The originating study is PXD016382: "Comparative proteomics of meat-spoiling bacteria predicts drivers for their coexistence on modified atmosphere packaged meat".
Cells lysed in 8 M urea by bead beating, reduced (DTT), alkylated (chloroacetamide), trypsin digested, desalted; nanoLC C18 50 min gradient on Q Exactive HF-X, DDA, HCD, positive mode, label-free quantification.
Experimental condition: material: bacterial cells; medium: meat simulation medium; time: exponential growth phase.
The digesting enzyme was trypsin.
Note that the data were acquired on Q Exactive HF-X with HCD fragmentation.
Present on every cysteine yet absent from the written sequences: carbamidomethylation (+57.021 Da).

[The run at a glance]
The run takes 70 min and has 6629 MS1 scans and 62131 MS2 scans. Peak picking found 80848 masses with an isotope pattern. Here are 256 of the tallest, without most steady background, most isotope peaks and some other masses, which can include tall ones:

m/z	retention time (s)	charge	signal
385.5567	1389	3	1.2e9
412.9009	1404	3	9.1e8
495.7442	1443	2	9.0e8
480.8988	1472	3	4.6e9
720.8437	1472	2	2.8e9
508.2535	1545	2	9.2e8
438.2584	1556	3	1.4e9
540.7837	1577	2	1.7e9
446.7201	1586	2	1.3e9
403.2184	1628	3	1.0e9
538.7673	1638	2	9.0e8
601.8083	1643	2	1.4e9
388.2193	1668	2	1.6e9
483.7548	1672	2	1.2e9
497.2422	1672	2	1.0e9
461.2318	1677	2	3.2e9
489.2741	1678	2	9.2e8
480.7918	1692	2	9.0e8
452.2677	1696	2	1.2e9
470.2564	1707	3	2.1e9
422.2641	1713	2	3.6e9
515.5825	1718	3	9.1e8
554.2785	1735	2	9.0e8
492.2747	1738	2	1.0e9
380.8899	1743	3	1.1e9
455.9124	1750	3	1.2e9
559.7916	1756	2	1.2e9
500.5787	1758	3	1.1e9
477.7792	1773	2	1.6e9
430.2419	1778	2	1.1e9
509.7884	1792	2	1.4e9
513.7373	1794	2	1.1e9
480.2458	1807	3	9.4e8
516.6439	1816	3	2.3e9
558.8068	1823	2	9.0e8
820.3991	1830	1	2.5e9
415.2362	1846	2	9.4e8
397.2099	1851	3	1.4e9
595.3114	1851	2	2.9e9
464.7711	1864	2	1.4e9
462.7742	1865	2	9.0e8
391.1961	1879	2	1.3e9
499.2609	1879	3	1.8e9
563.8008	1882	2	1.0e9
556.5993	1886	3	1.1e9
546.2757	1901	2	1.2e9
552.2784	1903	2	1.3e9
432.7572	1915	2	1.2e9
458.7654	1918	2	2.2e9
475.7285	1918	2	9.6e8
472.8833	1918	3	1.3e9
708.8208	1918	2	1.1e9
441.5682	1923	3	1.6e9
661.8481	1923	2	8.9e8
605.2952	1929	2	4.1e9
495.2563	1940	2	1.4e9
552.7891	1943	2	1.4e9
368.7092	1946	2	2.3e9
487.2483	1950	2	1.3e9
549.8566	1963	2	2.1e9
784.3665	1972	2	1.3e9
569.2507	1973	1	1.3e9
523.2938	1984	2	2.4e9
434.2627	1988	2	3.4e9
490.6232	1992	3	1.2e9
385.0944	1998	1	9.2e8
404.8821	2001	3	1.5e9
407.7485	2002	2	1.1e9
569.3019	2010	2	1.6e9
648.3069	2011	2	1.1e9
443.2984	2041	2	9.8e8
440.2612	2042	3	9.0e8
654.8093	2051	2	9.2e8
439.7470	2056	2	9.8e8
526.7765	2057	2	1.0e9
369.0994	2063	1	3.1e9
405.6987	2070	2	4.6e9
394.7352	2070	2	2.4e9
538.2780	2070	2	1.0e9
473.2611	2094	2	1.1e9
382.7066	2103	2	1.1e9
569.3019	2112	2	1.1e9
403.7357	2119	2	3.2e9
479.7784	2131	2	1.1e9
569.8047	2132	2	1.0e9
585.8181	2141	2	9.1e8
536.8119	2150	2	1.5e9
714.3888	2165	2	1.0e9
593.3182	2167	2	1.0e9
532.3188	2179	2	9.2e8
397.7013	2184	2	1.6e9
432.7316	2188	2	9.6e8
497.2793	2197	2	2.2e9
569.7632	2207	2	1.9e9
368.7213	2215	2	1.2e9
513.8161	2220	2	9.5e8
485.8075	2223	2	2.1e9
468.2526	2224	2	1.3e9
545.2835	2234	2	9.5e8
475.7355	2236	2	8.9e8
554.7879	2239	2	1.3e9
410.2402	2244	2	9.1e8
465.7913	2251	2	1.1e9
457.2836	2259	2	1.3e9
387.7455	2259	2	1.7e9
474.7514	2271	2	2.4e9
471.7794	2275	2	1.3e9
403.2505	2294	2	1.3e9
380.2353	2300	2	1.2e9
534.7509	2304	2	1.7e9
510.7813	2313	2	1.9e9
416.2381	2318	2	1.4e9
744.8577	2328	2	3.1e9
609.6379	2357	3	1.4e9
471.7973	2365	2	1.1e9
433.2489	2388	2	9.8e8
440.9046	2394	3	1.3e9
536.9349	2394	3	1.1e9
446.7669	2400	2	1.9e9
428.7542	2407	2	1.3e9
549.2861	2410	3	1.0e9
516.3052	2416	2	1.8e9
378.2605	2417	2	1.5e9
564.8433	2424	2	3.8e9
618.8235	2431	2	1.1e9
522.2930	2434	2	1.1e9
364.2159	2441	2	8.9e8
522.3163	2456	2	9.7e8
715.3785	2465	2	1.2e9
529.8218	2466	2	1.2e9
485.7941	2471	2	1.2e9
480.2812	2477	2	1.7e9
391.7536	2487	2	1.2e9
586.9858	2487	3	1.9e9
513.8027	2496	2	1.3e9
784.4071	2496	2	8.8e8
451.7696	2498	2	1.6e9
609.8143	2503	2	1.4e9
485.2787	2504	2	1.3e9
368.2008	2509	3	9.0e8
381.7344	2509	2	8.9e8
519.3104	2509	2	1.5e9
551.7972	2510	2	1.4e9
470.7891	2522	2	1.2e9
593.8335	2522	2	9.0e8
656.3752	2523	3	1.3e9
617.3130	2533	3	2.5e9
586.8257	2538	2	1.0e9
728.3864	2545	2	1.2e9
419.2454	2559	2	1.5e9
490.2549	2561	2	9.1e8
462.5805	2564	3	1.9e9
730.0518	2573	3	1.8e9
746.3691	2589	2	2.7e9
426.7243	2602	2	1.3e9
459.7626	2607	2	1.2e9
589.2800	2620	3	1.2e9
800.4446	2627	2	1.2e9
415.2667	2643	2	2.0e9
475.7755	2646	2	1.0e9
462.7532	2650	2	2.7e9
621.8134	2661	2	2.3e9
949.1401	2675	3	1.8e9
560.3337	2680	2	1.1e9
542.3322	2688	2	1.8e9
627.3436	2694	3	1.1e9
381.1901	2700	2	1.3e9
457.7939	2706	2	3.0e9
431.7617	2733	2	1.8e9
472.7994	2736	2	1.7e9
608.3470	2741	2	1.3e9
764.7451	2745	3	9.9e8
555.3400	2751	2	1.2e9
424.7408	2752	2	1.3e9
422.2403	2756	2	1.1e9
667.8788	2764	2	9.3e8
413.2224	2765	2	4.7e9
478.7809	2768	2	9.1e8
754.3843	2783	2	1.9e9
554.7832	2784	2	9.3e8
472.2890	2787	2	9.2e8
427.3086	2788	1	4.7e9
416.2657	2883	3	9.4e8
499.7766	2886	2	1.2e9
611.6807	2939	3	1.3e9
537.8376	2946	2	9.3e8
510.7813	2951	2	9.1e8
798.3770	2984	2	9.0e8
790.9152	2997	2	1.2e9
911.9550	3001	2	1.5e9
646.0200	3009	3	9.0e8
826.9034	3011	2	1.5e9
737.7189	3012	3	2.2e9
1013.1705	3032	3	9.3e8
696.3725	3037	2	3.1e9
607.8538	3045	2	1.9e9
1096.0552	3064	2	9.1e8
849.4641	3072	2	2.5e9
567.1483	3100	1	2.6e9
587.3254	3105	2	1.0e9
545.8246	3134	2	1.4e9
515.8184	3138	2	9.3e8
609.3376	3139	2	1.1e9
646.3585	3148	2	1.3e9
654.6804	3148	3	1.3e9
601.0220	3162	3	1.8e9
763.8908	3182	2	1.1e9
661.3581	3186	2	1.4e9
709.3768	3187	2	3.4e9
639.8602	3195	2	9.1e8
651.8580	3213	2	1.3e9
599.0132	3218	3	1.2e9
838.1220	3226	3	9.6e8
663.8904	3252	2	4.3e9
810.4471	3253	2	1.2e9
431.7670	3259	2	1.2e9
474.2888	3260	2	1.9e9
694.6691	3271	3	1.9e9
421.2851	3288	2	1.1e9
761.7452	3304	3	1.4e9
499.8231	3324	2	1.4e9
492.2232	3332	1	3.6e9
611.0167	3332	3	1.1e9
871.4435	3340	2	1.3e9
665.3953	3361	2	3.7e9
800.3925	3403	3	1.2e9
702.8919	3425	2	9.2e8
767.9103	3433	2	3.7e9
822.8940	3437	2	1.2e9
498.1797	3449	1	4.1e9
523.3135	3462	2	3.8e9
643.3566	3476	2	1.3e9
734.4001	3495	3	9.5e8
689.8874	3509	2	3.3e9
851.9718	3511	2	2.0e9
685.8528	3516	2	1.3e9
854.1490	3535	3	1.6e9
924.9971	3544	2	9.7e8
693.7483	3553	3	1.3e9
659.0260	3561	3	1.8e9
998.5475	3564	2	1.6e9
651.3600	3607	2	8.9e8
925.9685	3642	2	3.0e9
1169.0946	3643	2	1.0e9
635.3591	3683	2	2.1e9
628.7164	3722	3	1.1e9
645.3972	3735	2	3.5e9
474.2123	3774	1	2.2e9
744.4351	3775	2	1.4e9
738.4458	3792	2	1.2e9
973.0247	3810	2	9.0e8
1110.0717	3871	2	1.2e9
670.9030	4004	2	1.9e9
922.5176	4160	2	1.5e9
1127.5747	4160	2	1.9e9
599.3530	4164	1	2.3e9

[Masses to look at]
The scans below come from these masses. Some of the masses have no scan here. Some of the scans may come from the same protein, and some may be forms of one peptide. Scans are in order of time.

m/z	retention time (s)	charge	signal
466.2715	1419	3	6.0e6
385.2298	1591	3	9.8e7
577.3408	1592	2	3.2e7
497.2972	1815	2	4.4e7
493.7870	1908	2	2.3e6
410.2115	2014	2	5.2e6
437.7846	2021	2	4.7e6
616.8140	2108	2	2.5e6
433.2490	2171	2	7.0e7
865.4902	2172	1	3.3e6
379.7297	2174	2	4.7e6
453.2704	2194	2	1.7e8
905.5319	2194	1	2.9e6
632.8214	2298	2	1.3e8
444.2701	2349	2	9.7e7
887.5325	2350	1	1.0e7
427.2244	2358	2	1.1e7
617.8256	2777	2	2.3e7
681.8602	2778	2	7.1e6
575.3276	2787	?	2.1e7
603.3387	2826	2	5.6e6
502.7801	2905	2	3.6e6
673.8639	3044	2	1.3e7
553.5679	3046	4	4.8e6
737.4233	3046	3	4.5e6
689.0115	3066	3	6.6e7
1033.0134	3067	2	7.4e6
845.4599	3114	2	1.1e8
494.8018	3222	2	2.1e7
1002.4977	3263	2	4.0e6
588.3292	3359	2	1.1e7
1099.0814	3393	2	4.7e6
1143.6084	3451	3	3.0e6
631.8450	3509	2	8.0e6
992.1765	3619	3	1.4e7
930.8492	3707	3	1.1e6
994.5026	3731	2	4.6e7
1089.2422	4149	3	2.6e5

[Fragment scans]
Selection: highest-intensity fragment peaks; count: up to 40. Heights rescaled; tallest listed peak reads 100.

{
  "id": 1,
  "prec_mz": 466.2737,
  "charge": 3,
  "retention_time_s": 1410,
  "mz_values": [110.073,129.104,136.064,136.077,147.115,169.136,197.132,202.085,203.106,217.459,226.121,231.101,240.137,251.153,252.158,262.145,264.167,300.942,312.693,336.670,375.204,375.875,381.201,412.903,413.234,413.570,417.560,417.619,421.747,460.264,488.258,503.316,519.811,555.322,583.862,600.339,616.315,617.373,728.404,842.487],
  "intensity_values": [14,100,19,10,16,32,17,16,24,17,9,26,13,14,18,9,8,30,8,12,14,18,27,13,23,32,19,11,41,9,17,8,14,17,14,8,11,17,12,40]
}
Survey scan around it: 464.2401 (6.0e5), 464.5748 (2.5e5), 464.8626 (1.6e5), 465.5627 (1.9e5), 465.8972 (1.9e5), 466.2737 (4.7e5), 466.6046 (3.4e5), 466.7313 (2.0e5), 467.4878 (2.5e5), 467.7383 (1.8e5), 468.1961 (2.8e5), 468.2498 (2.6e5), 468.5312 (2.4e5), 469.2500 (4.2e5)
Proposed peptide: TEKPVPQNLKDK
Conf.: 0.99
Annotation: 129.104 y1-H2O, 147.115 y1, 203.106 a2, 231.101 b2, 262.145 y2, 413.234 y7-NH3 2+, 421.747 y7 2+, 460.264 p-H2O 3+, 519.811 y9 2+, 555.322 b5, 583.862 y10 2+, 600.339 y5-NH3, 617.373 y5, 728.404 y6-NH3, 842.487 y7

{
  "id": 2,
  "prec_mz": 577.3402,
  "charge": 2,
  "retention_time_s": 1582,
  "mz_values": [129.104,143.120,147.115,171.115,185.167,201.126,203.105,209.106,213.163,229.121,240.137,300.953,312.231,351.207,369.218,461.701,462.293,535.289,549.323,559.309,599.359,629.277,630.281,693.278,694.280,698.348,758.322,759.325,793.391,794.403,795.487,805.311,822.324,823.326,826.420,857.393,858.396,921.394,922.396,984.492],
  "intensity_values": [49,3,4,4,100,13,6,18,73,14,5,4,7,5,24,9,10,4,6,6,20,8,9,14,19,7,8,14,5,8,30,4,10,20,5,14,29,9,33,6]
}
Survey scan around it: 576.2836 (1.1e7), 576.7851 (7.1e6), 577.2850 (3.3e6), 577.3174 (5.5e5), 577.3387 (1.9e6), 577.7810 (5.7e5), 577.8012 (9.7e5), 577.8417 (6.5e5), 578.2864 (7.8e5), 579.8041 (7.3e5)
Relative to scan 1, this peptide measures about 243.13 Da lighter. Shared peaks include that scan's y1. Moved by the same mass, divided by the ion's charge: that scan's y7 to 599.359 (y5 here), y10 2+ to 462.293 (y8 2+ here).
Proposed peptide: TEKPVPQNLK
Conf.: 0.90
Annotation: 147.115 y1, 203.105 a2, 462.293 y8 2+, 599.359 y5, 795.487 y7

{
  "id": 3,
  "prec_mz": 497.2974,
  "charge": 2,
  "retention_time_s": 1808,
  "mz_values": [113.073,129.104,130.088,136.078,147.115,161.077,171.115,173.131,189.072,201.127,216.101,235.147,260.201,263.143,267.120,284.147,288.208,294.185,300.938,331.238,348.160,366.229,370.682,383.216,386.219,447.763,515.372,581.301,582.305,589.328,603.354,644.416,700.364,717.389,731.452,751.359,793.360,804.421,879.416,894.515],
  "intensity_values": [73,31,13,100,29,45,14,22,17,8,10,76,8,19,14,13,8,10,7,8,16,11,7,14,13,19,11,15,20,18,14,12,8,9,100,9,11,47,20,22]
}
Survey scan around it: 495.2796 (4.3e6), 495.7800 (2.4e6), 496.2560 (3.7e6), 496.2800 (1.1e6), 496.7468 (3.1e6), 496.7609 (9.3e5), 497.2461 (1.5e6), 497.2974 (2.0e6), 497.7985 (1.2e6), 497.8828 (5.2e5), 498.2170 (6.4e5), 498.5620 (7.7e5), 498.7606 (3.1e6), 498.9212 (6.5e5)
Proposed peptide: VYSEVLRK
Conf.: 0.99
Annotation: 129.104 y1-H2O, 130.088 y1-NH3, 136.078 immonium Y, 147.115 y1, 235.147 a2, 263.143 b2, 366.229 y6 2+, 447.763 y7 2+, 515.372 y4, 644.416 y5, 731.452 y6, 894.515 y7

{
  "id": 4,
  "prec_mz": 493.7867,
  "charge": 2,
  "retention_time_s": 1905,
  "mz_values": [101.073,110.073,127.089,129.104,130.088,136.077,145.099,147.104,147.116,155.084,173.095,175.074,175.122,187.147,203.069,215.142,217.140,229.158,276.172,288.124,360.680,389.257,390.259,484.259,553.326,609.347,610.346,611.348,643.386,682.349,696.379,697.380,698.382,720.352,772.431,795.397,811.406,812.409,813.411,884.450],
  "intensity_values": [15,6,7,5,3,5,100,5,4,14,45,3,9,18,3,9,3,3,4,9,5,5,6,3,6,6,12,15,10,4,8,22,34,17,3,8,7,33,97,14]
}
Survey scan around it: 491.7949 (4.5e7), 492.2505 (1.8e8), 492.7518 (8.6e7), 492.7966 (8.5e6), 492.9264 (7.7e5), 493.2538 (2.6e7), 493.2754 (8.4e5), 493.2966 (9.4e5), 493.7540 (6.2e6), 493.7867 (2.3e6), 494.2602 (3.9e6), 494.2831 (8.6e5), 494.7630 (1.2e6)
Proposed peptide: TLEPGTVAAK
Conf.: 0.30
Annotation: 130.088 y1-NH3, 187.147 a2, 215.142 b2, 643.386 y7, 698.382 b7, 772.431 y8

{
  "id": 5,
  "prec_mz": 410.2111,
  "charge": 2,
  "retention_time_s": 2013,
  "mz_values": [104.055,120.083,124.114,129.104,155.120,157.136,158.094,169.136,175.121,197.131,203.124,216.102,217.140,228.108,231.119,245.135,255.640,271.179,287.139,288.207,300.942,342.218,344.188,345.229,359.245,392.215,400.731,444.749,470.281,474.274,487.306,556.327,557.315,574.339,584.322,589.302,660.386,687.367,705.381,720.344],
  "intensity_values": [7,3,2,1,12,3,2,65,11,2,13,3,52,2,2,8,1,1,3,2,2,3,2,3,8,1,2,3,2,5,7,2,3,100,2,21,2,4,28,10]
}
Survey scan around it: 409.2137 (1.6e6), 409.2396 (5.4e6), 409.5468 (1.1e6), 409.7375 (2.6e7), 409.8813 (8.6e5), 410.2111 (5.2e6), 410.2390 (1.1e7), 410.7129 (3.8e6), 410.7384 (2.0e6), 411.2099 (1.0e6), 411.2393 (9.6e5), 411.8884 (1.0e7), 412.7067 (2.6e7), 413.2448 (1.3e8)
Proposed peptide: VMDELGR
Conf.: 0.95
Annotation: 104.055 immonium M, 158.094 y1-NH3, 175.121 y1, 203.124 a2, 231.119 b2, 345.229 y3, 474.274 y4, 589.302 y5, 720.344 y6
Probably co-isolated: LMSQALR, charge 2, m/z 409.74; its peaks: 245.135 b2, 288.207 y2, 359.245 y3, 487.306 y4, 574.339 y5, 705.381 y6

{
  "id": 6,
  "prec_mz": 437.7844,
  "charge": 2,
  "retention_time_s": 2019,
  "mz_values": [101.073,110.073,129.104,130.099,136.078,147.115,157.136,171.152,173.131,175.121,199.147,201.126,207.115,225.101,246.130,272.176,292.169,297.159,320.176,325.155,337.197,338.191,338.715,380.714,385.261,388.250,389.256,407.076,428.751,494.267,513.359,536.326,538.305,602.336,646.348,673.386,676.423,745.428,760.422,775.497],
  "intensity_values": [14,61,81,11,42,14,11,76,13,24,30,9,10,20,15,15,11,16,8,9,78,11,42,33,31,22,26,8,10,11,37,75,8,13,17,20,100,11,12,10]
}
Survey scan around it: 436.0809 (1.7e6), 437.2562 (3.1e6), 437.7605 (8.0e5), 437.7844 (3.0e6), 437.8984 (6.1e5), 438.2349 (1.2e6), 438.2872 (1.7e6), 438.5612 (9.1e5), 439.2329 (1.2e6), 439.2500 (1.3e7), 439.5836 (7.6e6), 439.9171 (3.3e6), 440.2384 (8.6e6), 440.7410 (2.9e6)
Proposed peptide: VVYKIPR
Conf.: 0.99
Annotation: 136.078 immonium Y, 171.152 a2, 175.121 y1, 199.147 b2, 272.176 y2, 292.169 internal-YK, 338.715 y5 2+, 385.261 y3, 388.250 y6 2+, 513.359 y4, 676.423 y5, 775.497 y6

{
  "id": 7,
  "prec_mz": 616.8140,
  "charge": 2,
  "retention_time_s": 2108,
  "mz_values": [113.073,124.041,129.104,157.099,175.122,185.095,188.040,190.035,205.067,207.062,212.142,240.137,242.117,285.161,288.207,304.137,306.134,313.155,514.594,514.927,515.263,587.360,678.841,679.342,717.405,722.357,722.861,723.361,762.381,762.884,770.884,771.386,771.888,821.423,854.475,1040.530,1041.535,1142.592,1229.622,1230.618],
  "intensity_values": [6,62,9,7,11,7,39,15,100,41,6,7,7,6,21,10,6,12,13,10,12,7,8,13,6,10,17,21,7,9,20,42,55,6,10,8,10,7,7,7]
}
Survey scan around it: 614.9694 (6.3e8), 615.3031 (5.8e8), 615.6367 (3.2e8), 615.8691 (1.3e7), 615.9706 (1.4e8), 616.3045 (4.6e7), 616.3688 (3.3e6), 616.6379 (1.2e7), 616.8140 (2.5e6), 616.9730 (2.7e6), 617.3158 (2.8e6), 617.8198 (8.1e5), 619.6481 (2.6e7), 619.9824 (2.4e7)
Proposed peptide: NEAGLM[Oxidation]IGQQR
Conf.: 0.60
Annotation: 175.122 y1

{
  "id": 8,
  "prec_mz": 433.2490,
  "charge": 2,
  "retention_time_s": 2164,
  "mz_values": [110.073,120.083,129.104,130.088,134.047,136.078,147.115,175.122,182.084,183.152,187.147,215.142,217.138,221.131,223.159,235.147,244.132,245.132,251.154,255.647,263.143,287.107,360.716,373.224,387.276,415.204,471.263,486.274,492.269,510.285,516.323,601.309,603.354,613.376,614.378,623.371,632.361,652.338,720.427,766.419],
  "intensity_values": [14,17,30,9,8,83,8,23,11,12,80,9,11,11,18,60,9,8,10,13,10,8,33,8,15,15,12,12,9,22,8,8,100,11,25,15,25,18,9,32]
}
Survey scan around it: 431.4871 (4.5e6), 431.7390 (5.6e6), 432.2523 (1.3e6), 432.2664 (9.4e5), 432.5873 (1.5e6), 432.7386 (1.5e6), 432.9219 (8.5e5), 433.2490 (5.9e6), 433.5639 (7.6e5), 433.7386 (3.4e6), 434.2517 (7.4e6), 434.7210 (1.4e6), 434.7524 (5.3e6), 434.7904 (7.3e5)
Compared with scan 3, this peptide measures about 128.10 Da lighter. Recurring here: scan 3's b2. Moved by the same mass: scan 3's y4 to 387.276 (y3 here), y5 to 516.323 (y4 here), y6 to 603.354 (y5 here), y7 to 766.419 (y6 here).
Proposed peptide: VYSEVLR
Conf.: 0.99
Annotation: 136.078 immonium Y, 175.122 y1, 235.147 a2, 245.132 b2-H2O, 263.143 b2, 387.276 y3, 516.323 y4, 603.354 y5, 766.419 y6

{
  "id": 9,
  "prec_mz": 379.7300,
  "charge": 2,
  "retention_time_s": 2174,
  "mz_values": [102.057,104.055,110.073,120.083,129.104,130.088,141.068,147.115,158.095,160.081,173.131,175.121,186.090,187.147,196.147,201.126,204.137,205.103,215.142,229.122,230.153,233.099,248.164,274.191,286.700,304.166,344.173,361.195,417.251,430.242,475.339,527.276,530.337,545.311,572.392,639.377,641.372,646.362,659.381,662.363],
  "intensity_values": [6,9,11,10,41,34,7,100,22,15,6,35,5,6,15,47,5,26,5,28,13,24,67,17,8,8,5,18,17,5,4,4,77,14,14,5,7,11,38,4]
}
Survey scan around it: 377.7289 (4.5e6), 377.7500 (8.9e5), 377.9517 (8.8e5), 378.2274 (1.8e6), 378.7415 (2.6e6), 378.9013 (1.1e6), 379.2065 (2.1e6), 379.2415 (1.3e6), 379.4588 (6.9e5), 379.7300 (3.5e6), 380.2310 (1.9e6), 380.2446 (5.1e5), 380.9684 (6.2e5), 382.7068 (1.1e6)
Proposed peptide: DIIVNGK
Conf.: 0.60
Annotation: 129.104 y1-H2O, 130.088 y1-NH3, 147.115 y1, 201.126 a2, 204.137 y2, 229.122 b2, 417.251 y4, 530.337 y5

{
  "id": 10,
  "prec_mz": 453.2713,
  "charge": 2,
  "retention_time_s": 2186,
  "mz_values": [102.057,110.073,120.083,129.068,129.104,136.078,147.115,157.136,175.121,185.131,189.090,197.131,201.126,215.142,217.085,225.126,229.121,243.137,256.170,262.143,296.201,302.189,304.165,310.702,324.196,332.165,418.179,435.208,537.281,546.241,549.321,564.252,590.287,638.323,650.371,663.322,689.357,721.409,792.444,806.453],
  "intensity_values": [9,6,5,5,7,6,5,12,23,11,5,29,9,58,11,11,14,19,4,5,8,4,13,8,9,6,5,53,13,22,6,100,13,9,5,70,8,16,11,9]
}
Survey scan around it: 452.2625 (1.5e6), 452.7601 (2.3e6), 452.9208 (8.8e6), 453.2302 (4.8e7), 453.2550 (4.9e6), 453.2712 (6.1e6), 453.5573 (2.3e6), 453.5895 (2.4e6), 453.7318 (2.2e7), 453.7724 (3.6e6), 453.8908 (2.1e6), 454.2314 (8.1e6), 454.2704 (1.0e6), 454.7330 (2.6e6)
Proposed peptide: IAAIQYAR
Conf.: 0.99
Annotation: 136.078 immonium Y, 157.136 a2, 175.121 y1, 185.131 b2, 256.170 b3, 537.281 y4, 650.371 y5, 721.409 y6, 792.444 y7

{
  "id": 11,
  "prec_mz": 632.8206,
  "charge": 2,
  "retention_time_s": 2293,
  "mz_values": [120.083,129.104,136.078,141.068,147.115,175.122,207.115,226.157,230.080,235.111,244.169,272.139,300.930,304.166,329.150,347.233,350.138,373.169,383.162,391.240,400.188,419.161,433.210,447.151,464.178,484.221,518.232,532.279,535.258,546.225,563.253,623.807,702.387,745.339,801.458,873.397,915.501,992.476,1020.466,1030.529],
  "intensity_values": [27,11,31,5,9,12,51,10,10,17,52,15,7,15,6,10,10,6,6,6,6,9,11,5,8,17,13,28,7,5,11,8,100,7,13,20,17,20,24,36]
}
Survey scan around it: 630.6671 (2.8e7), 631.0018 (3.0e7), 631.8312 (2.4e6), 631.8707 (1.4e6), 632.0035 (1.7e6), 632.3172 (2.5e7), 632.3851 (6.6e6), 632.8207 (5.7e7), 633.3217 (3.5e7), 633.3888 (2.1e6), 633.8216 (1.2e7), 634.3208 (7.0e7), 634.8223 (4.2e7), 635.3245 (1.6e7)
Proposed peptide: AYDNVAVVEER
Conf.: 0.99
Annotation: 136.078 immonium Y, 175.122 y1, 207.115 a2, 230.080 internal-DN, 235.111 b2, 304.166 y2, 329.150 internal-DNV, 350.138 b3, 400.188 internal-DNVA, 433.210 y3, 532.279 y4, 535.258 a5, 546.225 b5-NH3, 563.253 b5, 702.387 y6, 801.458 y7, 915.501 y8, 1030.529 y9

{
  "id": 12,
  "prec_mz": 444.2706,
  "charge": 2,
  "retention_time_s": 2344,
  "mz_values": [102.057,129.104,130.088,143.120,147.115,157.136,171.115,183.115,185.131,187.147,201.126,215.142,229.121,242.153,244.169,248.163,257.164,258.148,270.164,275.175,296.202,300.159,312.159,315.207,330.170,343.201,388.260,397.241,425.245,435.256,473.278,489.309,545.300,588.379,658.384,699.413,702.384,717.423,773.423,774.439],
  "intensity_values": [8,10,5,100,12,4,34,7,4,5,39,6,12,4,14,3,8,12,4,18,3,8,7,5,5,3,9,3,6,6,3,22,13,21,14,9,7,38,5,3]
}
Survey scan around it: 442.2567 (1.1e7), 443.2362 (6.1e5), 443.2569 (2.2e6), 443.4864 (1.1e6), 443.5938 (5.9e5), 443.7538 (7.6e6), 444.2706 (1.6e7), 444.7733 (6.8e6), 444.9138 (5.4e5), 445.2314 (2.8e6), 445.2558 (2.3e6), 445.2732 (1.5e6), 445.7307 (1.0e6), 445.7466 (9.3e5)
Proposed peptide: GLEVTIQK
Conf.: 0.99
Annotation: 102.057 immonium E, 129.104 y1-H2O, 130.088 y1-NH3, 143.120 a2, 147.115 y1, 171.115 b2, 183.115 internal-VT-H2O, 187.147 internal-TI-CO, 201.126 internal-VT, 215.142 internal-TI, 229.121 internal-EV, 242.153 internal-IQ, 257.164 y2-H2O, 258.148 y2-NH3, 275.175 y2, 300.159 b3, 312.159 internal-EVT-H2O, 330.170 internal-EVT, 343.201 internal-TIQ, 388.260 y3, 489.309 y4, 588.379 y5, 699.413 y6-H2O, 717.423 y6

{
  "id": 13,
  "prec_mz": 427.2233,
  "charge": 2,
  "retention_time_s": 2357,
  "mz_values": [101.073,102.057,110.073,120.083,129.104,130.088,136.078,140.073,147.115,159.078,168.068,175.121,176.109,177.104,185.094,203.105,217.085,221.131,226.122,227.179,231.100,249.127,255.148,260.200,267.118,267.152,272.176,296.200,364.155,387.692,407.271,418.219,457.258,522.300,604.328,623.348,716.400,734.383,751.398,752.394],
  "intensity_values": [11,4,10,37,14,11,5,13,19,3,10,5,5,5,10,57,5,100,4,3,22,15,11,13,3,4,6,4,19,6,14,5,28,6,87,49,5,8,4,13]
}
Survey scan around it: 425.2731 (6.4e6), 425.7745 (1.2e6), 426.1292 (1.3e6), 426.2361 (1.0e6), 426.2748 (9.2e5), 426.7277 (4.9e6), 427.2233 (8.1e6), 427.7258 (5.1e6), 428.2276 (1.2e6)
Proposed peptide: TETDFLK
Conf.: 0.99
Annotation: 102.057 immonium E, 120.083 immonium F, 129.104 y1-H2O, 130.088 y1-NH3, 147.115 y1, 203.105 a2, 231.100 b2, 260.200 y2, 364.155 internal-TDF, 407.271 y3, 418.219 p-H2O 2+, 522.300 y4, 623.348 y5, 734.383 y6-H2O, 752.394 y6

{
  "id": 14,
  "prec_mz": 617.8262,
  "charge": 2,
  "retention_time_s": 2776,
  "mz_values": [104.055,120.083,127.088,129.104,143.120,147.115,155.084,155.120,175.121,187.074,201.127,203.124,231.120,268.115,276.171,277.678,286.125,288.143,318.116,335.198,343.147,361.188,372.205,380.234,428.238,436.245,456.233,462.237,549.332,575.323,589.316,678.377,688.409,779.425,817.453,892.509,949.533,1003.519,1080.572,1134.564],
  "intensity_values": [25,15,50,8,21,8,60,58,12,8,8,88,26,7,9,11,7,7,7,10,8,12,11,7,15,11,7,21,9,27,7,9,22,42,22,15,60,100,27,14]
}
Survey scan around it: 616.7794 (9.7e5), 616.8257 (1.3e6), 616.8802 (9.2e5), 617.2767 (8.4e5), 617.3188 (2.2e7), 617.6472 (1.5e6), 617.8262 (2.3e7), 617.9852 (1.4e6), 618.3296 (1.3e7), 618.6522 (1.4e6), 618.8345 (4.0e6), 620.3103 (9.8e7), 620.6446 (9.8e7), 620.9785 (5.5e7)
Proposed peptide: GPMGLTELTSTK
Conf.: 0.90
Annotation: 104.055 immonium M, 127.088 a2, 129.104 y1-H2O, 147.115 y1, 155.084 b2, 268.115 b3-H2O, 286.125 b3, 335.198 y3, 343.147 b4, 428.238 a5, 436.245 y4, 456.233 b5, 549.332 y5, 589.316 y11 2+, 678.377 y6, 779.425 y7, 892.509 y8, 949.533 y9, 1080.572 y10
Probably co-isolated: VMGEELLTGER, charge 2, m/z 617.31; its peaks: 175.121 y1, 231.120 b2, 288.143 b3, 361.188 y3, 462.237 y4, 575.323 y5, 688.409 y6, 817.453 y7, 1003.519 y9, 1134.564 y10

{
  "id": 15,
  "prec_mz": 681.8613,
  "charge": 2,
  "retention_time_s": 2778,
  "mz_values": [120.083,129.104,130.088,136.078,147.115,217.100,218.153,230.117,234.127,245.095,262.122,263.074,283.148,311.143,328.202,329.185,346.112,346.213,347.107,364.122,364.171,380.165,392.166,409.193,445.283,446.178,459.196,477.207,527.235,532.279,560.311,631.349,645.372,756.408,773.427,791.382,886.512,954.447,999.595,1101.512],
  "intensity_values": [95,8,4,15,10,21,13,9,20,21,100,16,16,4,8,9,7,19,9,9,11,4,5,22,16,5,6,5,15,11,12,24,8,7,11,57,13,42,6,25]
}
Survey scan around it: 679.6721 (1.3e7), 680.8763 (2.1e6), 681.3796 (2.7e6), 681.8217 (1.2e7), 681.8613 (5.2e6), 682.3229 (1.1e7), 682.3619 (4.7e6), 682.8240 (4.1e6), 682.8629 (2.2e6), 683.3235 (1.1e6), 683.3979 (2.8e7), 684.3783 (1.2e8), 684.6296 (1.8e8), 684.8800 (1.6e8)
Proposed peptide: M[Oxidation]DTLIQLGEQAK
Conf.: 0.99
Annotation: 129.104 y1-H2O, 130.088 y1-NH3, 147.115 y1, 218.153 y2, 263.074 b2, 328.202 y3-H2O, 329.185 y3-NH3, 346.112 b3-H2O, 346.213 y3, 364.122 b3, 459.196 b4-H2O, 477.207 b4, 532.279 y5, 645.372 y6, 773.427 y7, 886.512 y8, 999.595 y9
Probably co-isolated: FNFYCADVQAK, charge 2, m/z 681.82; its peaks: 262.122 b2, 409.193 b3, 445.283 y4, 560.311 y5, 631.349 y6, 791.382 y7, 954.447 y8, 1101.512 y9

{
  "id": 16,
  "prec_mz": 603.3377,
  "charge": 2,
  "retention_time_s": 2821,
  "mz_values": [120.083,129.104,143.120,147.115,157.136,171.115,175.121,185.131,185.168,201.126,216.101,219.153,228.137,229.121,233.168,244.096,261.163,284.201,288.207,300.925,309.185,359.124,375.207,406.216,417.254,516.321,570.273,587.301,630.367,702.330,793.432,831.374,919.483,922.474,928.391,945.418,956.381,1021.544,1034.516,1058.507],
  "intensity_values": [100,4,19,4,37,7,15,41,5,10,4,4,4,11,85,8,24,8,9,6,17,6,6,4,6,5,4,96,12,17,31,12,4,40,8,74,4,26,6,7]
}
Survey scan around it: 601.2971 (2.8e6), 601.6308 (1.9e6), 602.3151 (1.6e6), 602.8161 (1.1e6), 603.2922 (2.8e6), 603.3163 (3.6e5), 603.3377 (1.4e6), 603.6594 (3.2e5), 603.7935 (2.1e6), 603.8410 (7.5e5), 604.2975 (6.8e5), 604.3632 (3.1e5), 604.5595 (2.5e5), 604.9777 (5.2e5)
Proposed peptide: ALVEYNVELR
Conf.: 0.99
Annotation: 157.136 a2, 175.121 y1, 185.131 b2, 284.201 b3, 288.207 y2, 417.254 y3, 516.321 y4, 630.367 y5, 793.432 y6, 922.474 y7, 1021.544 y8
Probably co-isolated: FLNEDPWER, charge 2, m/z 603.29; its peaks: 261.163 b2, 375.207 b3, 587.301 y4, 702.330 y5, 831.374 y6, 945.418 y7, 1058.507 y8

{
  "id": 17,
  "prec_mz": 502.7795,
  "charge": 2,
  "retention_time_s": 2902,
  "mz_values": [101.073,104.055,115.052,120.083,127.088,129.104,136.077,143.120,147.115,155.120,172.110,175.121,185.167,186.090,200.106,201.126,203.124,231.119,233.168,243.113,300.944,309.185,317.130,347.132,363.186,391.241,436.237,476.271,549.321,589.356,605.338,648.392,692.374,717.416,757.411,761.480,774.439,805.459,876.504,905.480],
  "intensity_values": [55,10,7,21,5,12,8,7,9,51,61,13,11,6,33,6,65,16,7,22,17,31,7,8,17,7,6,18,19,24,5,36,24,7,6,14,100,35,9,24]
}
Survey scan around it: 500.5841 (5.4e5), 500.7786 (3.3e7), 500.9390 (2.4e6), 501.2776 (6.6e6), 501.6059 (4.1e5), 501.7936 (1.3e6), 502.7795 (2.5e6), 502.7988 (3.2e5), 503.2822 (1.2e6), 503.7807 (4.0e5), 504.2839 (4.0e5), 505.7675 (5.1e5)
Proposed peptide: VMGQLLGMR
Conf.: 0.99
Annotation: 101.073 immonium Q, 104.055 immonium M, 175.121 y1, 203.124 a2, 231.119 b2, 317.130 internal-MGQ, 363.186 y3, 476.271 y4, 589.356 y5, 717.416 y6, 757.411 y7-NH3, 774.439 y7, 905.480 y8
Probably co-isolated: GGQIVLNFR, charge 2, m/z 502.30; its peaks: 115.052 b2, 243.113 b3, 436.237 y3, 549.321 y4, 648.392 y5, 761.480 y6

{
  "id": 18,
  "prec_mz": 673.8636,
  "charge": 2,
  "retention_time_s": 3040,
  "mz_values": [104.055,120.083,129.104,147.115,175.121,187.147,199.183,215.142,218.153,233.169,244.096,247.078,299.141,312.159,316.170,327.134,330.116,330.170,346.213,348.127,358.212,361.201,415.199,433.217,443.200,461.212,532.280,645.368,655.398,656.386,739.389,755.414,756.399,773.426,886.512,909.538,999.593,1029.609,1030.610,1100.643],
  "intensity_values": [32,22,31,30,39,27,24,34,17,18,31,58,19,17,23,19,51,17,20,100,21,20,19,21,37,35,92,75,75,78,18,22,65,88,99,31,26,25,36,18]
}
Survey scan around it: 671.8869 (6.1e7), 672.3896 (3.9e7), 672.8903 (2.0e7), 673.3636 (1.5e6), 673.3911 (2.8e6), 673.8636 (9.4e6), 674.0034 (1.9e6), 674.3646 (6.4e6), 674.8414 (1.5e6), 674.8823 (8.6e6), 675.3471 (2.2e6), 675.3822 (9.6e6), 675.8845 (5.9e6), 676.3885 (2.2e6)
Relative to scan 15, this peptide measures about 16.00 Da lighter. Recurring here: scan 15's y1, y2, y3, y5, y6, y7, y8 and y9. Shifted by that mass: that scan's b2 to 247.078, b3 to 348.127, b4 to 461.212.
Proposed peptide: MDTLIQLGEQAK
Conf.: 0.99
Annotation: 104.055 immonium M, 129.104 y1-H2O, 147.115 y1, 187.147 internal-TL-CO, 215.142 internal-TL, 218.153 y2, 247.078 b2, 312.159 internal-DTL-H2O, 330.116 b3-H2O, 330.170 internal-DTL, 346.213 y3, 348.127 b3, 433.217 a4, 443.200 b4-H2O, 461.212 b4, 532.280 y5, 645.368 y6, 755.414 y7-H2O, 756.399 y7-NH3, 773.426 y7, 886.512 y8, 999.593 y9, 1100.643 y10

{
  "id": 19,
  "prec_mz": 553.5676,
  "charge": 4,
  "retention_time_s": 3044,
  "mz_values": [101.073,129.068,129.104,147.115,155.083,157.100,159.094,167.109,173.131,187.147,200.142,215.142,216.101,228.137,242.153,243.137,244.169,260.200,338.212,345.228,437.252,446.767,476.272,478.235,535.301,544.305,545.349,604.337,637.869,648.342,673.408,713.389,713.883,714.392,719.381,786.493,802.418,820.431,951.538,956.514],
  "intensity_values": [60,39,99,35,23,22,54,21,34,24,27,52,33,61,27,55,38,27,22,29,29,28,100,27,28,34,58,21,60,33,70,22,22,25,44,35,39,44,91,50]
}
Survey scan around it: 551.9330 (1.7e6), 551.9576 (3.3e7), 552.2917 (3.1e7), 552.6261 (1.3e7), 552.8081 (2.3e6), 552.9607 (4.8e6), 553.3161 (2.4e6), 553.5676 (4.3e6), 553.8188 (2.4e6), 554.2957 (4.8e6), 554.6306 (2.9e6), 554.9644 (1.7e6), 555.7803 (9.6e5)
Proposed peptide: KGEYLGATVQVIPHITNEIK isolated at M+1
Conf.: 0.90
Annotation: 101.073 immonium Q, 129.104 y1-H2O, 147.115 y1, 242.153 internal-LGA, 260.200 y2, 476.272 y8 2+, 478.235 b4, 604.337 y5, 637.869 y11-NH3 2+, 648.342 b6, 719.381 b7, 802.418 b8-H2O, 820.431 b8, 951.538 y8

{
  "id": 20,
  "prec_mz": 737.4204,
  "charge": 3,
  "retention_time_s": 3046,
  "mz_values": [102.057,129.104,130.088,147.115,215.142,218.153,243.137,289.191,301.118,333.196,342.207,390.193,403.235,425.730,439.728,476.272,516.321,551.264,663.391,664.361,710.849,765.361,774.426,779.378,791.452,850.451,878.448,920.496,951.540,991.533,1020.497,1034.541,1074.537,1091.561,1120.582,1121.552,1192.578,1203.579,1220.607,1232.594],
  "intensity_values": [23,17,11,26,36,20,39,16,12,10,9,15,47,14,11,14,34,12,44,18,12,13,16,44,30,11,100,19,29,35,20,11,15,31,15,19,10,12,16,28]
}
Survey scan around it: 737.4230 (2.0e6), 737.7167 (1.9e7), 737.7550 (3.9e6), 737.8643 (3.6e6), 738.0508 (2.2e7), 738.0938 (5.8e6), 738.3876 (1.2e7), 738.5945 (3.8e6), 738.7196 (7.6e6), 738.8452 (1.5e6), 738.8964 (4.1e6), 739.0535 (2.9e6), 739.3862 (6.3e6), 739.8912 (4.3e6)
Proposed peptide: KGEYLGATVQVIPHITNEIK
Conf.: 0.60
Annotation: 129.104 y1-H2O, 130.088 y1-NH3, 147.115 y1, 243.137 y4-H2O 2+, 476.272 y8 2+, 951.540 y8

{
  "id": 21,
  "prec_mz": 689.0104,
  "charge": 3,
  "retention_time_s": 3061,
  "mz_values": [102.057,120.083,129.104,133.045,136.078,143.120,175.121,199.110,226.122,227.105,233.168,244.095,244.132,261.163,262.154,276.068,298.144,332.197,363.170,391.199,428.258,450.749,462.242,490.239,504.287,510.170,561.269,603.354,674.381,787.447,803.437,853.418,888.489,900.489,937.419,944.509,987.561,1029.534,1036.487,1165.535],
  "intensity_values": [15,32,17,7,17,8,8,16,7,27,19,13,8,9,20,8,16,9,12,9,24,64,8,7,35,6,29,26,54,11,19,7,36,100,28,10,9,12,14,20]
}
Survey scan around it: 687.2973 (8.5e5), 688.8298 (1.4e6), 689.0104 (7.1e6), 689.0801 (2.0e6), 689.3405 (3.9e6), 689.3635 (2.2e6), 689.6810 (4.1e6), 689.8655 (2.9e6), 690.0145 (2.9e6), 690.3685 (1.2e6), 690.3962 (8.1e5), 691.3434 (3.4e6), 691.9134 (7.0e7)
Proposed peptide: DKLASFCDVEPEAVIESR
Conf.: 0.99
Annotation: 102.057 immonium E, 120.083 immonium F, 133.045 immonium C(cam), 175.121 y1, 226.122 b2-H2O, 227.105 b2-NH3, 244.132 b2, 262.154 y2, 276.068 internal-CD, 298.144 internal-PEA, 391.199 y3, 428.258 b4, 450.749 y8 2+, 504.287 y4, 510.170 internal-SFCD, 603.354 y5, 803.437 y7, 900.489 y8, 937.419 b8, 1029.534 y9, 1036.487 b9, 1165.535 b10

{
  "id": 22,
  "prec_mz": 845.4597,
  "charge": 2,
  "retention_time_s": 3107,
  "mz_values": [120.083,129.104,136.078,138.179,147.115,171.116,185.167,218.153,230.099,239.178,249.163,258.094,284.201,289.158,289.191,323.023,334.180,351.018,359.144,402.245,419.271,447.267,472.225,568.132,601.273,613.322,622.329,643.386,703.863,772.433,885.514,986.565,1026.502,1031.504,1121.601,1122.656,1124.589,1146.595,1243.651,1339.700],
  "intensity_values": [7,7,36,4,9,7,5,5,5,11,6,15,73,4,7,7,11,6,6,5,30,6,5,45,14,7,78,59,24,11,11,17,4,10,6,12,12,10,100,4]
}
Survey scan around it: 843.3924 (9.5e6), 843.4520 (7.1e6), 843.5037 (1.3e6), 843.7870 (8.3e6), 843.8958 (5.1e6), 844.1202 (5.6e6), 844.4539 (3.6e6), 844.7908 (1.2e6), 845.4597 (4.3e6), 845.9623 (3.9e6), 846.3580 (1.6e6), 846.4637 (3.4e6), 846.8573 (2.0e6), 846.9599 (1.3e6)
Proposed peptide: LGLYPCTLEPGTVAAK
Conf.: 0.99
Annotation: 129.104 y1-H2O, 136.078 immonium Y, 147.115 y1, 171.116 b2, 218.153 y2, 230.099 internal-PC-CO, 258.094 internal-PC, 284.201 b3, 289.191 y3, 334.180 internal-GLY, 359.144 internal-PCT, 419.271 a4, 447.267 b4, 601.273 internal-PCTLE, 613.322 y12-H2O 2+, 622.329 y12 2+, 643.386 y7, 703.863 y13 2+, 772.433 y8, 885.514 y9, 986.565 y10, 1146.595 y11, 1243.651 y12

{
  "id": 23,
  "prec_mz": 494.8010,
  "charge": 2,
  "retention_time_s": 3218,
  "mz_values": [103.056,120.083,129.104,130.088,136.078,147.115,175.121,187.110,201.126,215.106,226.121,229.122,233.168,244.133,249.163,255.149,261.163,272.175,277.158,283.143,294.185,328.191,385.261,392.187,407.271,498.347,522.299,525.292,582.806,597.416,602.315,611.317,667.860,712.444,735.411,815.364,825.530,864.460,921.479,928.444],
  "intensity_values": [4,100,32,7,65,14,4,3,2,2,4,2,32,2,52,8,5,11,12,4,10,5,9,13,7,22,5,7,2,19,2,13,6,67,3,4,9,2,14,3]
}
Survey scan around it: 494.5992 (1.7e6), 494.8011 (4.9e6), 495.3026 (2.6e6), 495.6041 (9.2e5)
Proposed peptide: YLDVLIPR
Conf.: 0.99
Annotation: 136.078 immonium Y, 175.121 y1, 187.110 internal-DV-CO, 201.126 internal-LD-CO, 215.106 internal-DV, 229.122 internal-LD, 249.163 a2, 255.149 y2-NH3, 272.175 y2, 277.158 b2, 328.191 internal-LDV, 385.261 y3, 392.187 b3, 498.347 y4, 597.416 y5, 712.444 y6, 825.530 y7

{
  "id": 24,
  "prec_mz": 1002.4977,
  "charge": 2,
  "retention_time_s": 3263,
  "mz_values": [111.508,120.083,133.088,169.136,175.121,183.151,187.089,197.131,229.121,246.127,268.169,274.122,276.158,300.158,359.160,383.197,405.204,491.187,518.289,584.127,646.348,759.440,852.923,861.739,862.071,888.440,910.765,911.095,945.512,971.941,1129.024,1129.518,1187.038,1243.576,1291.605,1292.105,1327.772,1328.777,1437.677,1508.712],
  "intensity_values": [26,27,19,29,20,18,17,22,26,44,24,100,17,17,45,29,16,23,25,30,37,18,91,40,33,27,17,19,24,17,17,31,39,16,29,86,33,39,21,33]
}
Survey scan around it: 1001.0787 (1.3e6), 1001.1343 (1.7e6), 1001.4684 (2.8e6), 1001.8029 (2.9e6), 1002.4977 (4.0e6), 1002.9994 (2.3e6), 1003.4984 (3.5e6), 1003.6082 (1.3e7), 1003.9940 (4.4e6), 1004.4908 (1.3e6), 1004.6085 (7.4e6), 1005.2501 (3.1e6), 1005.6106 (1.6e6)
Proposed peptide: IDAPVADM[Oxidation]TEWIQLEEK
Conf.: 0.99
Annotation: 229.121 b2, 268.169 internal-APV, 276.158 y2, 300.158 b3, 383.197 internal-DAPV, 405.204 y3, 518.289 y4, 646.348 y5, 759.440 y6, 852.923 y14 2+, 888.440 y15 2+, 945.512 y7, 1437.677 y11, 1508.712 y12

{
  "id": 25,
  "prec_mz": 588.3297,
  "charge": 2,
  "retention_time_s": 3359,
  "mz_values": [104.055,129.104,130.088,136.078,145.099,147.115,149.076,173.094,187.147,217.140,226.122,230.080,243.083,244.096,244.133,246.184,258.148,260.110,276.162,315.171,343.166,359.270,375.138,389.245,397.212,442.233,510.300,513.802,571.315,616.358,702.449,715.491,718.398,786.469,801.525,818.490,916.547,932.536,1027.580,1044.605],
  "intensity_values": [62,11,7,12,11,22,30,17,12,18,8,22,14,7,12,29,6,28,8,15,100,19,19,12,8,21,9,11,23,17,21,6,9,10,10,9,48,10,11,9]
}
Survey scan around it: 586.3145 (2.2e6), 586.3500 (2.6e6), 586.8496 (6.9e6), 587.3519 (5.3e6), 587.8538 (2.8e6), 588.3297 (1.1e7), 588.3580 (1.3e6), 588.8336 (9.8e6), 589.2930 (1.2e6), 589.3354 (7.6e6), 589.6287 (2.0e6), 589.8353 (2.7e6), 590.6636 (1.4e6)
Proposed peptide: MQDVLSIIEK
Conf.: 0.99
Annotation: 104.055 immonium M, 129.104 y1-H2O, 130.088 y1-NH3, 147.115 y1, 243.083 b2-NH3, 258.148 y2-H2O, 260.110 b2, 276.162 y2, 343.166 internal-QDV, 375.138 b3, 389.245 y3, 513.802 y9-H2O 2+, 702.449 y6, 801.525 y7, 916.547 y8, 1027.580 y9-NH3, 1044.605 y9

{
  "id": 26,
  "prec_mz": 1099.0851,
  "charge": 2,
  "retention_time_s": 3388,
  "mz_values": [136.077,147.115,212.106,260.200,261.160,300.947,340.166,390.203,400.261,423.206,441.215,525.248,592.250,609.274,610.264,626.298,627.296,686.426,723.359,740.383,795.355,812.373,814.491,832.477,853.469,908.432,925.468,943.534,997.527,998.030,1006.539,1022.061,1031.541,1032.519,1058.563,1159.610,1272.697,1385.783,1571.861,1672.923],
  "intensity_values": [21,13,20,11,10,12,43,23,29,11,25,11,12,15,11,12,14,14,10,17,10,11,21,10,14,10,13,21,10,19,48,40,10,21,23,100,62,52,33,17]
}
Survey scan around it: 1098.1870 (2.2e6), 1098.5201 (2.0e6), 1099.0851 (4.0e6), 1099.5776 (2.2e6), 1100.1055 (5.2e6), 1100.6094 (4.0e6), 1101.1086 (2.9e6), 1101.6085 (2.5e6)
Proposed peptide: NAPNQTWLITDEGAANQILK
Conf.: 0.99
Annotation: 147.115 y1, 212.106 internal-PN, 260.200 y2, 340.166 internal-PNQ, 441.215 internal-PNQT, 525.248 b5, 609.274 b6-NH3, 626.298 b6, 627.296 internal-PNQTW, 686.426 y6, 740.383 internal-PNQTWL, 795.355 b7-NH3, 812.373 b7, 814.491 y8, 908.432 b8-NH3, 925.468 b8, 943.534 y9, 997.527 y18-H2O 2+, 998.030 y18-NH3 2+, 1006.539 y18 2+, 1058.563 y10, 1159.610 y11, 1272.697 y12, 1385.783 y13, 1571.861 y14, 1672.923 y15

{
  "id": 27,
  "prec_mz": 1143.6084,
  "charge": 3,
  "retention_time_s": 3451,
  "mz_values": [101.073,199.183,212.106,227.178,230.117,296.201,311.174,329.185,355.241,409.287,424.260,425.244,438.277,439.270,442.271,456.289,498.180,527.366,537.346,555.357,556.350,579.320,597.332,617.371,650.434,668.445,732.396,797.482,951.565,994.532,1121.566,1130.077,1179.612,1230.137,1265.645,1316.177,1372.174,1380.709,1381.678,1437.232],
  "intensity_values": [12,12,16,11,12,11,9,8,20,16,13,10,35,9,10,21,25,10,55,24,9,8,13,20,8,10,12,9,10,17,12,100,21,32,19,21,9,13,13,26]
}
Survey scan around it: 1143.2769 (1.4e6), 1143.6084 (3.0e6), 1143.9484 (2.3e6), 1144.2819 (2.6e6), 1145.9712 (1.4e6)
Proposed peptide: LIQTVLETATVPVIETGTGNCHVYVDSAAQLK isolated at M+1
Conf.: 0.90
Annotation: 101.073 immonium Q, 199.183 a2, 212.106 internal-QT-H2O, 227.178 b2, 230.117 internal-QT, 296.201 internal-VPV, 311.174 internal-QTV-H2O, 329.185 internal-QTV, 355.241 b3, 409.287 internal-VPVI, 438.277 b4-H2O, 442.271 y4-NH3, 456.289 b4, 527.366 a5, 537.346 b5-H2O, 555.357 b5, 597.332 internal-PVIETG, 617.371 y6, 650.434 b6-H2O, 668.445 b6, 732.396 y7, 797.482 b7, 951.565 b9-H2O, 994.532 y9, 1121.566 y21-NH3 2+, 1130.077 y21 2+, 1179.612 y22 2+, 1230.137 y23 2+, 1265.645 y24 2+, 1316.177 y25 2+, 1372.174 y26-NH3 2+, 1380.709 y26 2+, 1437.232 y27 2+

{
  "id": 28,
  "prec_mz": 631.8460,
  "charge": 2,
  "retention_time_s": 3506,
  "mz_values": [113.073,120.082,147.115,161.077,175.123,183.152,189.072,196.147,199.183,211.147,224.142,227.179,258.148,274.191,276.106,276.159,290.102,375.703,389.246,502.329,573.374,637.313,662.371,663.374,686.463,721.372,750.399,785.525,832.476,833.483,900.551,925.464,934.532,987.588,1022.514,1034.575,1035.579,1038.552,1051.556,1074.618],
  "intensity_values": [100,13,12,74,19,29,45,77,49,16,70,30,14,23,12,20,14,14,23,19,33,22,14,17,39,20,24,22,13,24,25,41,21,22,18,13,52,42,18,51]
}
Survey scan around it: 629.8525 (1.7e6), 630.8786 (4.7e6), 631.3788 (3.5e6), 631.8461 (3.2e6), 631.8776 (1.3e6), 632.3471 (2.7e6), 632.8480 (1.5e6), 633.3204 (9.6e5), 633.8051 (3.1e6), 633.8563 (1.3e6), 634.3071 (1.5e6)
Proposed peptide: GMSSDVLALIEK
Conf.: 0.99
Annotation: 147.115 y1, 161.077 a2, 189.072 b2, 258.148 y2-H2O, 276.106 b3, 276.159 y2, 290.102 internal-SSD, 389.246 y3, 502.329 y4, 573.374 y5, 785.525 y7, 900.551 y8, 987.588 y9, 1074.618 y10

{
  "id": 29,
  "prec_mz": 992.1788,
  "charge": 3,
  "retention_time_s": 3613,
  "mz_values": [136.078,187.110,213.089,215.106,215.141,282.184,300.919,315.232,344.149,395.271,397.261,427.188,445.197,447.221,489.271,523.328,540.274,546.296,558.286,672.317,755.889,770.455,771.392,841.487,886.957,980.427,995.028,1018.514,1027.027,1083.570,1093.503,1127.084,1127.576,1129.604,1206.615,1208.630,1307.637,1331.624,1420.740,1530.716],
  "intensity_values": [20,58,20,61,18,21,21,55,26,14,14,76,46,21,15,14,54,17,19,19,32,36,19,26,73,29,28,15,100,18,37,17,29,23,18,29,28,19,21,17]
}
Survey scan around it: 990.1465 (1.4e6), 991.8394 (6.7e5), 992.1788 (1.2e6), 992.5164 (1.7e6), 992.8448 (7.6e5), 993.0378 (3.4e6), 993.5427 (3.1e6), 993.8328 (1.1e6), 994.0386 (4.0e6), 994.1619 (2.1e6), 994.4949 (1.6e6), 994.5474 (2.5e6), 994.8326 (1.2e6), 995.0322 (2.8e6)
Proposed peptide: DVETLYSIPLALQAQGM[Oxidation]DQIVCDHLK isolated at M+1
Conf.: 0.99
Annotation: 136.078 immonium Y, 187.110 a2, 215.106 b2, 215.141 internal-TL, 282.184 internal-PLA, 344.149 b3, 395.271 internal-IPLA, 397.261 y3, 427.188 b4-H2O, 445.197 b4, 523.328 internal-PLALQ, 540.274 b5-H2O, 558.286 b5, 672.317 y5, 771.392 y6, 995.028 y18-CH4SO 2+, 1018.514 b9, 1027.027 y18 2+, 1083.570 y19 2+, 1127.084 y20 2+, 1127.576 y9, 1208.630 y21 2+, 1331.624 y11, 1420.740 y25-H2O 2+, 1530.716 y13

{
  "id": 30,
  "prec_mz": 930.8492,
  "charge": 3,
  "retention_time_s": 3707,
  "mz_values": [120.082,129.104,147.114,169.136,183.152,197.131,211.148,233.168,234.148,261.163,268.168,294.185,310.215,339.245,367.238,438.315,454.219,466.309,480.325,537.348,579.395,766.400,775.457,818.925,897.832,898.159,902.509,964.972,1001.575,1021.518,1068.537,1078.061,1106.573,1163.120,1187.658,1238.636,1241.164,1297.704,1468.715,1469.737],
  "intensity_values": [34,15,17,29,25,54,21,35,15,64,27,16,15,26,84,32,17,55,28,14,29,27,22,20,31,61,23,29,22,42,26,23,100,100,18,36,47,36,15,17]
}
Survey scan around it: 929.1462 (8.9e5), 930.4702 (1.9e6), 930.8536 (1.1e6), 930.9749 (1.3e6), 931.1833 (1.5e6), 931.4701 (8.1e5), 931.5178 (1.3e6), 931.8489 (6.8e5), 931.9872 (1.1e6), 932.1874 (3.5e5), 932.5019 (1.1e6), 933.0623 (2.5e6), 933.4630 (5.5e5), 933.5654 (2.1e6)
Proposed peptide: VPLGVIGIIYESRPNVTTDAGALCFK
Conf.: 0.99
Annotation: 120.082 immonium F, 129.104 y1-H2O, 147.114 y1, 169.136 a2, 183.152 internal-PL-CO, 197.131 b2, 211.148 internal-PL, 268.168 internal-PLG, 294.185 y2, 310.215 b3, 339.245 a4, 367.238 b4, 438.315 a5, 454.219 y3, 466.309 b5, 480.325 internal-PLGVI, 537.348 internal-PLGVIG, 579.395 b6, 766.400 y7, 818.925 y15 2+, 964.972 y17 2+, 1021.518 y18 2+, 1078.061 y19 2+, 1106.573 y20 2+, 1163.120 y21 2+, 1241.164 y23 2+, 1297.704 y24 2+

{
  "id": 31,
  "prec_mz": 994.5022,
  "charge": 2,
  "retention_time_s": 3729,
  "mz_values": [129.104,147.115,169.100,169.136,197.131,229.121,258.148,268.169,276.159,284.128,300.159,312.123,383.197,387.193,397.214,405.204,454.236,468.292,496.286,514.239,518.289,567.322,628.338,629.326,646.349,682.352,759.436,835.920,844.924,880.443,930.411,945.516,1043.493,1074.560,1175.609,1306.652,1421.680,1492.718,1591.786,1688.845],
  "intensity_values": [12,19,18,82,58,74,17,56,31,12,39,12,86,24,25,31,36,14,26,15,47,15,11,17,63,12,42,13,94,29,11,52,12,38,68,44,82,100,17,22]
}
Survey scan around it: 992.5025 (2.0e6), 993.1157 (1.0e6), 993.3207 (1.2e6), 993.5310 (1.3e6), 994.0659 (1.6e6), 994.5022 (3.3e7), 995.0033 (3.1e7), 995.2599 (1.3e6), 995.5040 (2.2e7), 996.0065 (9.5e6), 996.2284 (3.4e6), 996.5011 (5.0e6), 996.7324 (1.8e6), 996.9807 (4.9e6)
Against scan 24, the neutral mass is about 15.99 Da lighter. Shared peaks include scan 24's b2, b3, y2, y3, y4, y5, y6 and y7. Shifted by that mass, divided by the ion's charge: scan 24's y11 to 1421.680, y12 to 1492.718, y14 2+ to 844.924, y15 2+ to 880.443.
Proposed peptide: IDAPVADMTEWIQLEEK
Conf.: 0.99
Annotation: 129.104 y1-H2O, 147.115 y1, 169.100 internal-AP, 169.136 internal-PV-CO, 197.131 internal-PV, 229.121 b2, 258.148 y2-H2O, 268.169 internal-APV, 276.159 y2, 284.128 internal-DAP, 300.159 b3, 383.197 internal-DAPV, 387.193 y3-H2O, 397.214 b4, 405.204 y3, 496.286 b5, 514.239 internal-PVADM, 518.289 y4, 567.322 b6, 628.338 y5-H2O, 629.326 y5-NH3, 646.349 y5, 682.352 b7, 759.436 y6, 835.920 y14-H2O 2+, 844.924 y14 2+, 880.443 y15 2+, 945.516 y7, 1043.493 b10, 1074.560 y8, 1175.609 y9, 1306.652 y10, 1421.680 y11, 1492.718 y12, 1591.786 y13, 1688.845 y14

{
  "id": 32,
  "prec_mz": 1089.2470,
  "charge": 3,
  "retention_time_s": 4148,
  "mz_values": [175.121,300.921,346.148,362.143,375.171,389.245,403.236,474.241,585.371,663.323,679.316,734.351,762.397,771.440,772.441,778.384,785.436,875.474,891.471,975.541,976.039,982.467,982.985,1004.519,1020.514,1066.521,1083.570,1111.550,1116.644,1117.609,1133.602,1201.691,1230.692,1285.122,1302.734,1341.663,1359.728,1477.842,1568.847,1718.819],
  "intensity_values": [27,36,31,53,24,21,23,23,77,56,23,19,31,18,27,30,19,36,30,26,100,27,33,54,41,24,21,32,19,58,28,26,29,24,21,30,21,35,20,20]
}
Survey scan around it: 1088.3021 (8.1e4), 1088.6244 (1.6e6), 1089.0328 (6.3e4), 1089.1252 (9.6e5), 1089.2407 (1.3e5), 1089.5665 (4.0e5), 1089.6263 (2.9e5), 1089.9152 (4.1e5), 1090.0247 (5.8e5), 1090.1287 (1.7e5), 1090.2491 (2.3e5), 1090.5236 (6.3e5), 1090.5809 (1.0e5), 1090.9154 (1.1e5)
Proposed peptide: CTRPSVCN[Ammonia-loss]ALETLVIHESVAAEFLPVIEK
Conf.: 0.30
Annotation: 389.245 y3, 585.371 y5, 734.351 b13-H2O 2+, 982.467 b17 2+, 1066.521 b19-H2O 2+, 1083.570 p-NH3 3+, 1116.644 y10, 1302.734 y12, 1568.847 y14

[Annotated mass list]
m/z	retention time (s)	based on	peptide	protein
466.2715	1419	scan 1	TEKPVPQNLKDK	pyrG
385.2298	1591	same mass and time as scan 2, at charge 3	TEKPVPQNLK	pyrG
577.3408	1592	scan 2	TEKPVPQNLK	pyrG
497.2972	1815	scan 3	VYSEVLRK	pyrG
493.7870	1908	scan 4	TLEPGTVAAK (only a guess)	pyrG, if the peptide is right
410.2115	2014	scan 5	VMDELGR	Sugar-binding domain-containing protein (A0AAW9JPX4)
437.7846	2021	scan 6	VVYKIPR	Sugar-binding domain-containing protein (A0AAW9JPX4)
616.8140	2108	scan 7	NEAGLM[Oxidation]IGQQR (uncertain)	proA, if the peptide is right
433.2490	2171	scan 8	VYSEVLR	pyrG
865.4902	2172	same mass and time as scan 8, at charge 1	VYSEVLR	pyrG
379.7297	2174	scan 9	DIIVNGK (uncertain)	proA, if the peptide is right
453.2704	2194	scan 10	IAAIQYAR	pyrG
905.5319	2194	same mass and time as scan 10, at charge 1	IAAIQYAR	pyrG
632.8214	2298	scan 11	AYDNVAVVEER	pyrG
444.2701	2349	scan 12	GLEVTIQK	pyrG
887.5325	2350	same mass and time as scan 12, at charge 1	GLEVTIQK	pyrG
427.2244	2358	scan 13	TETDFLK	Sugar-binding domain-containing protein (A0AAW9JPX4)
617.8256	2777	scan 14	GPMGLTELTSTK	proA
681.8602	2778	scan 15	M[Oxidation]DTLIQLGEQAK	proA
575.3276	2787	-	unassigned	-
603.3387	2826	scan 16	ALVEYNVELR	proA
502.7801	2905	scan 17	VMGQLLGMR	Sugar-binding domain-containing protein (A0AAW9JPX4)
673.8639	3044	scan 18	MDTLIQLGEQAK	proA
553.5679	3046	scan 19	KGEYLGATVQVIPHITNEIK isolated at M+1	pyrG
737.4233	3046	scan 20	KGEYLGATVQVIPHITNEIK (uncertain)	pyrG, if the peptide is right
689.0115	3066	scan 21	DKLASFCDVEPEAVIESR	pyrG
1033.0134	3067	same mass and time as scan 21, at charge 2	DKLASFCDVEPEAVIESR	pyrG
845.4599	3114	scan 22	LGLYPCTLEPGTVAAK	pyrG
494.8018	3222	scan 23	YLDVLIPR	proA
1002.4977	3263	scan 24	IDAPVADM[Oxidation]TEWIQLEEK	pyrG
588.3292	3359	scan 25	MQDVLSIIEK	Sugar-binding domain-containing protein (A0AAW9JPX4)
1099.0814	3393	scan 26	NAPNQTWLITDEGAANQILK	Sugar-binding domain-containing protein (A0AAW9JPX4)
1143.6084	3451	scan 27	LIQTVLETATVPVIETGTGNCHVYVDSAAQLK isolated at M+1	proA
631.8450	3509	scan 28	GMSSDVLALIEK	Sugar-binding domain-containing protein (A0AAW9JPX4)
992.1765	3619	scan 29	DVETLYSIPLALQAQGM[Oxidation]DQIVCDHLK isolated at M+1	pyrG
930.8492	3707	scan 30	VPLGVIGIIYESRPNVTTDAGALCFK	proA
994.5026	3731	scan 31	IDAPVADMTEWIQLEEK	pyrG
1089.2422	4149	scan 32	CTRPSVCN[Ammonia-loss]ALETLVIHESVAAEFLPVIEK (only a guess)	proA, if the peptide is right

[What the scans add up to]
- Scans 1, 2, 3, 8, 10, 11, 12, 19, 21, 22, 24, 29 and 31: 12 peptides of CTP synthase (pyrG, A0AAW9JQY5). These scans cover residues 32-39, 94-101, 104-123, 213-283, 364-371 and 433-459 of its 531 residues. Scans 4 and 20 may belong here too.
- Scans 5, 6, 13, 17, 25, 26 and 28: 7 peptides of Sugar-binding domain-containing protein (RAK27_08495, A0AAW9JPX4). These scans cover residues 1-10, 53-59, 87-95, 123-129, 254-265, 283-289 and 322-341 of its 345 residues.
- Scans 14, 15, 16, 18, 23, 27 and 30: 6 peptides of Gamma-glutamyl phosphate reductase (proA, A0AAW9JQR3). These scans cover residues 1-12, 112-137, 195-202, 207-238, 278-287 and 393-404 of its 414 residues. Scans 7, 9 and 32 may belong here too.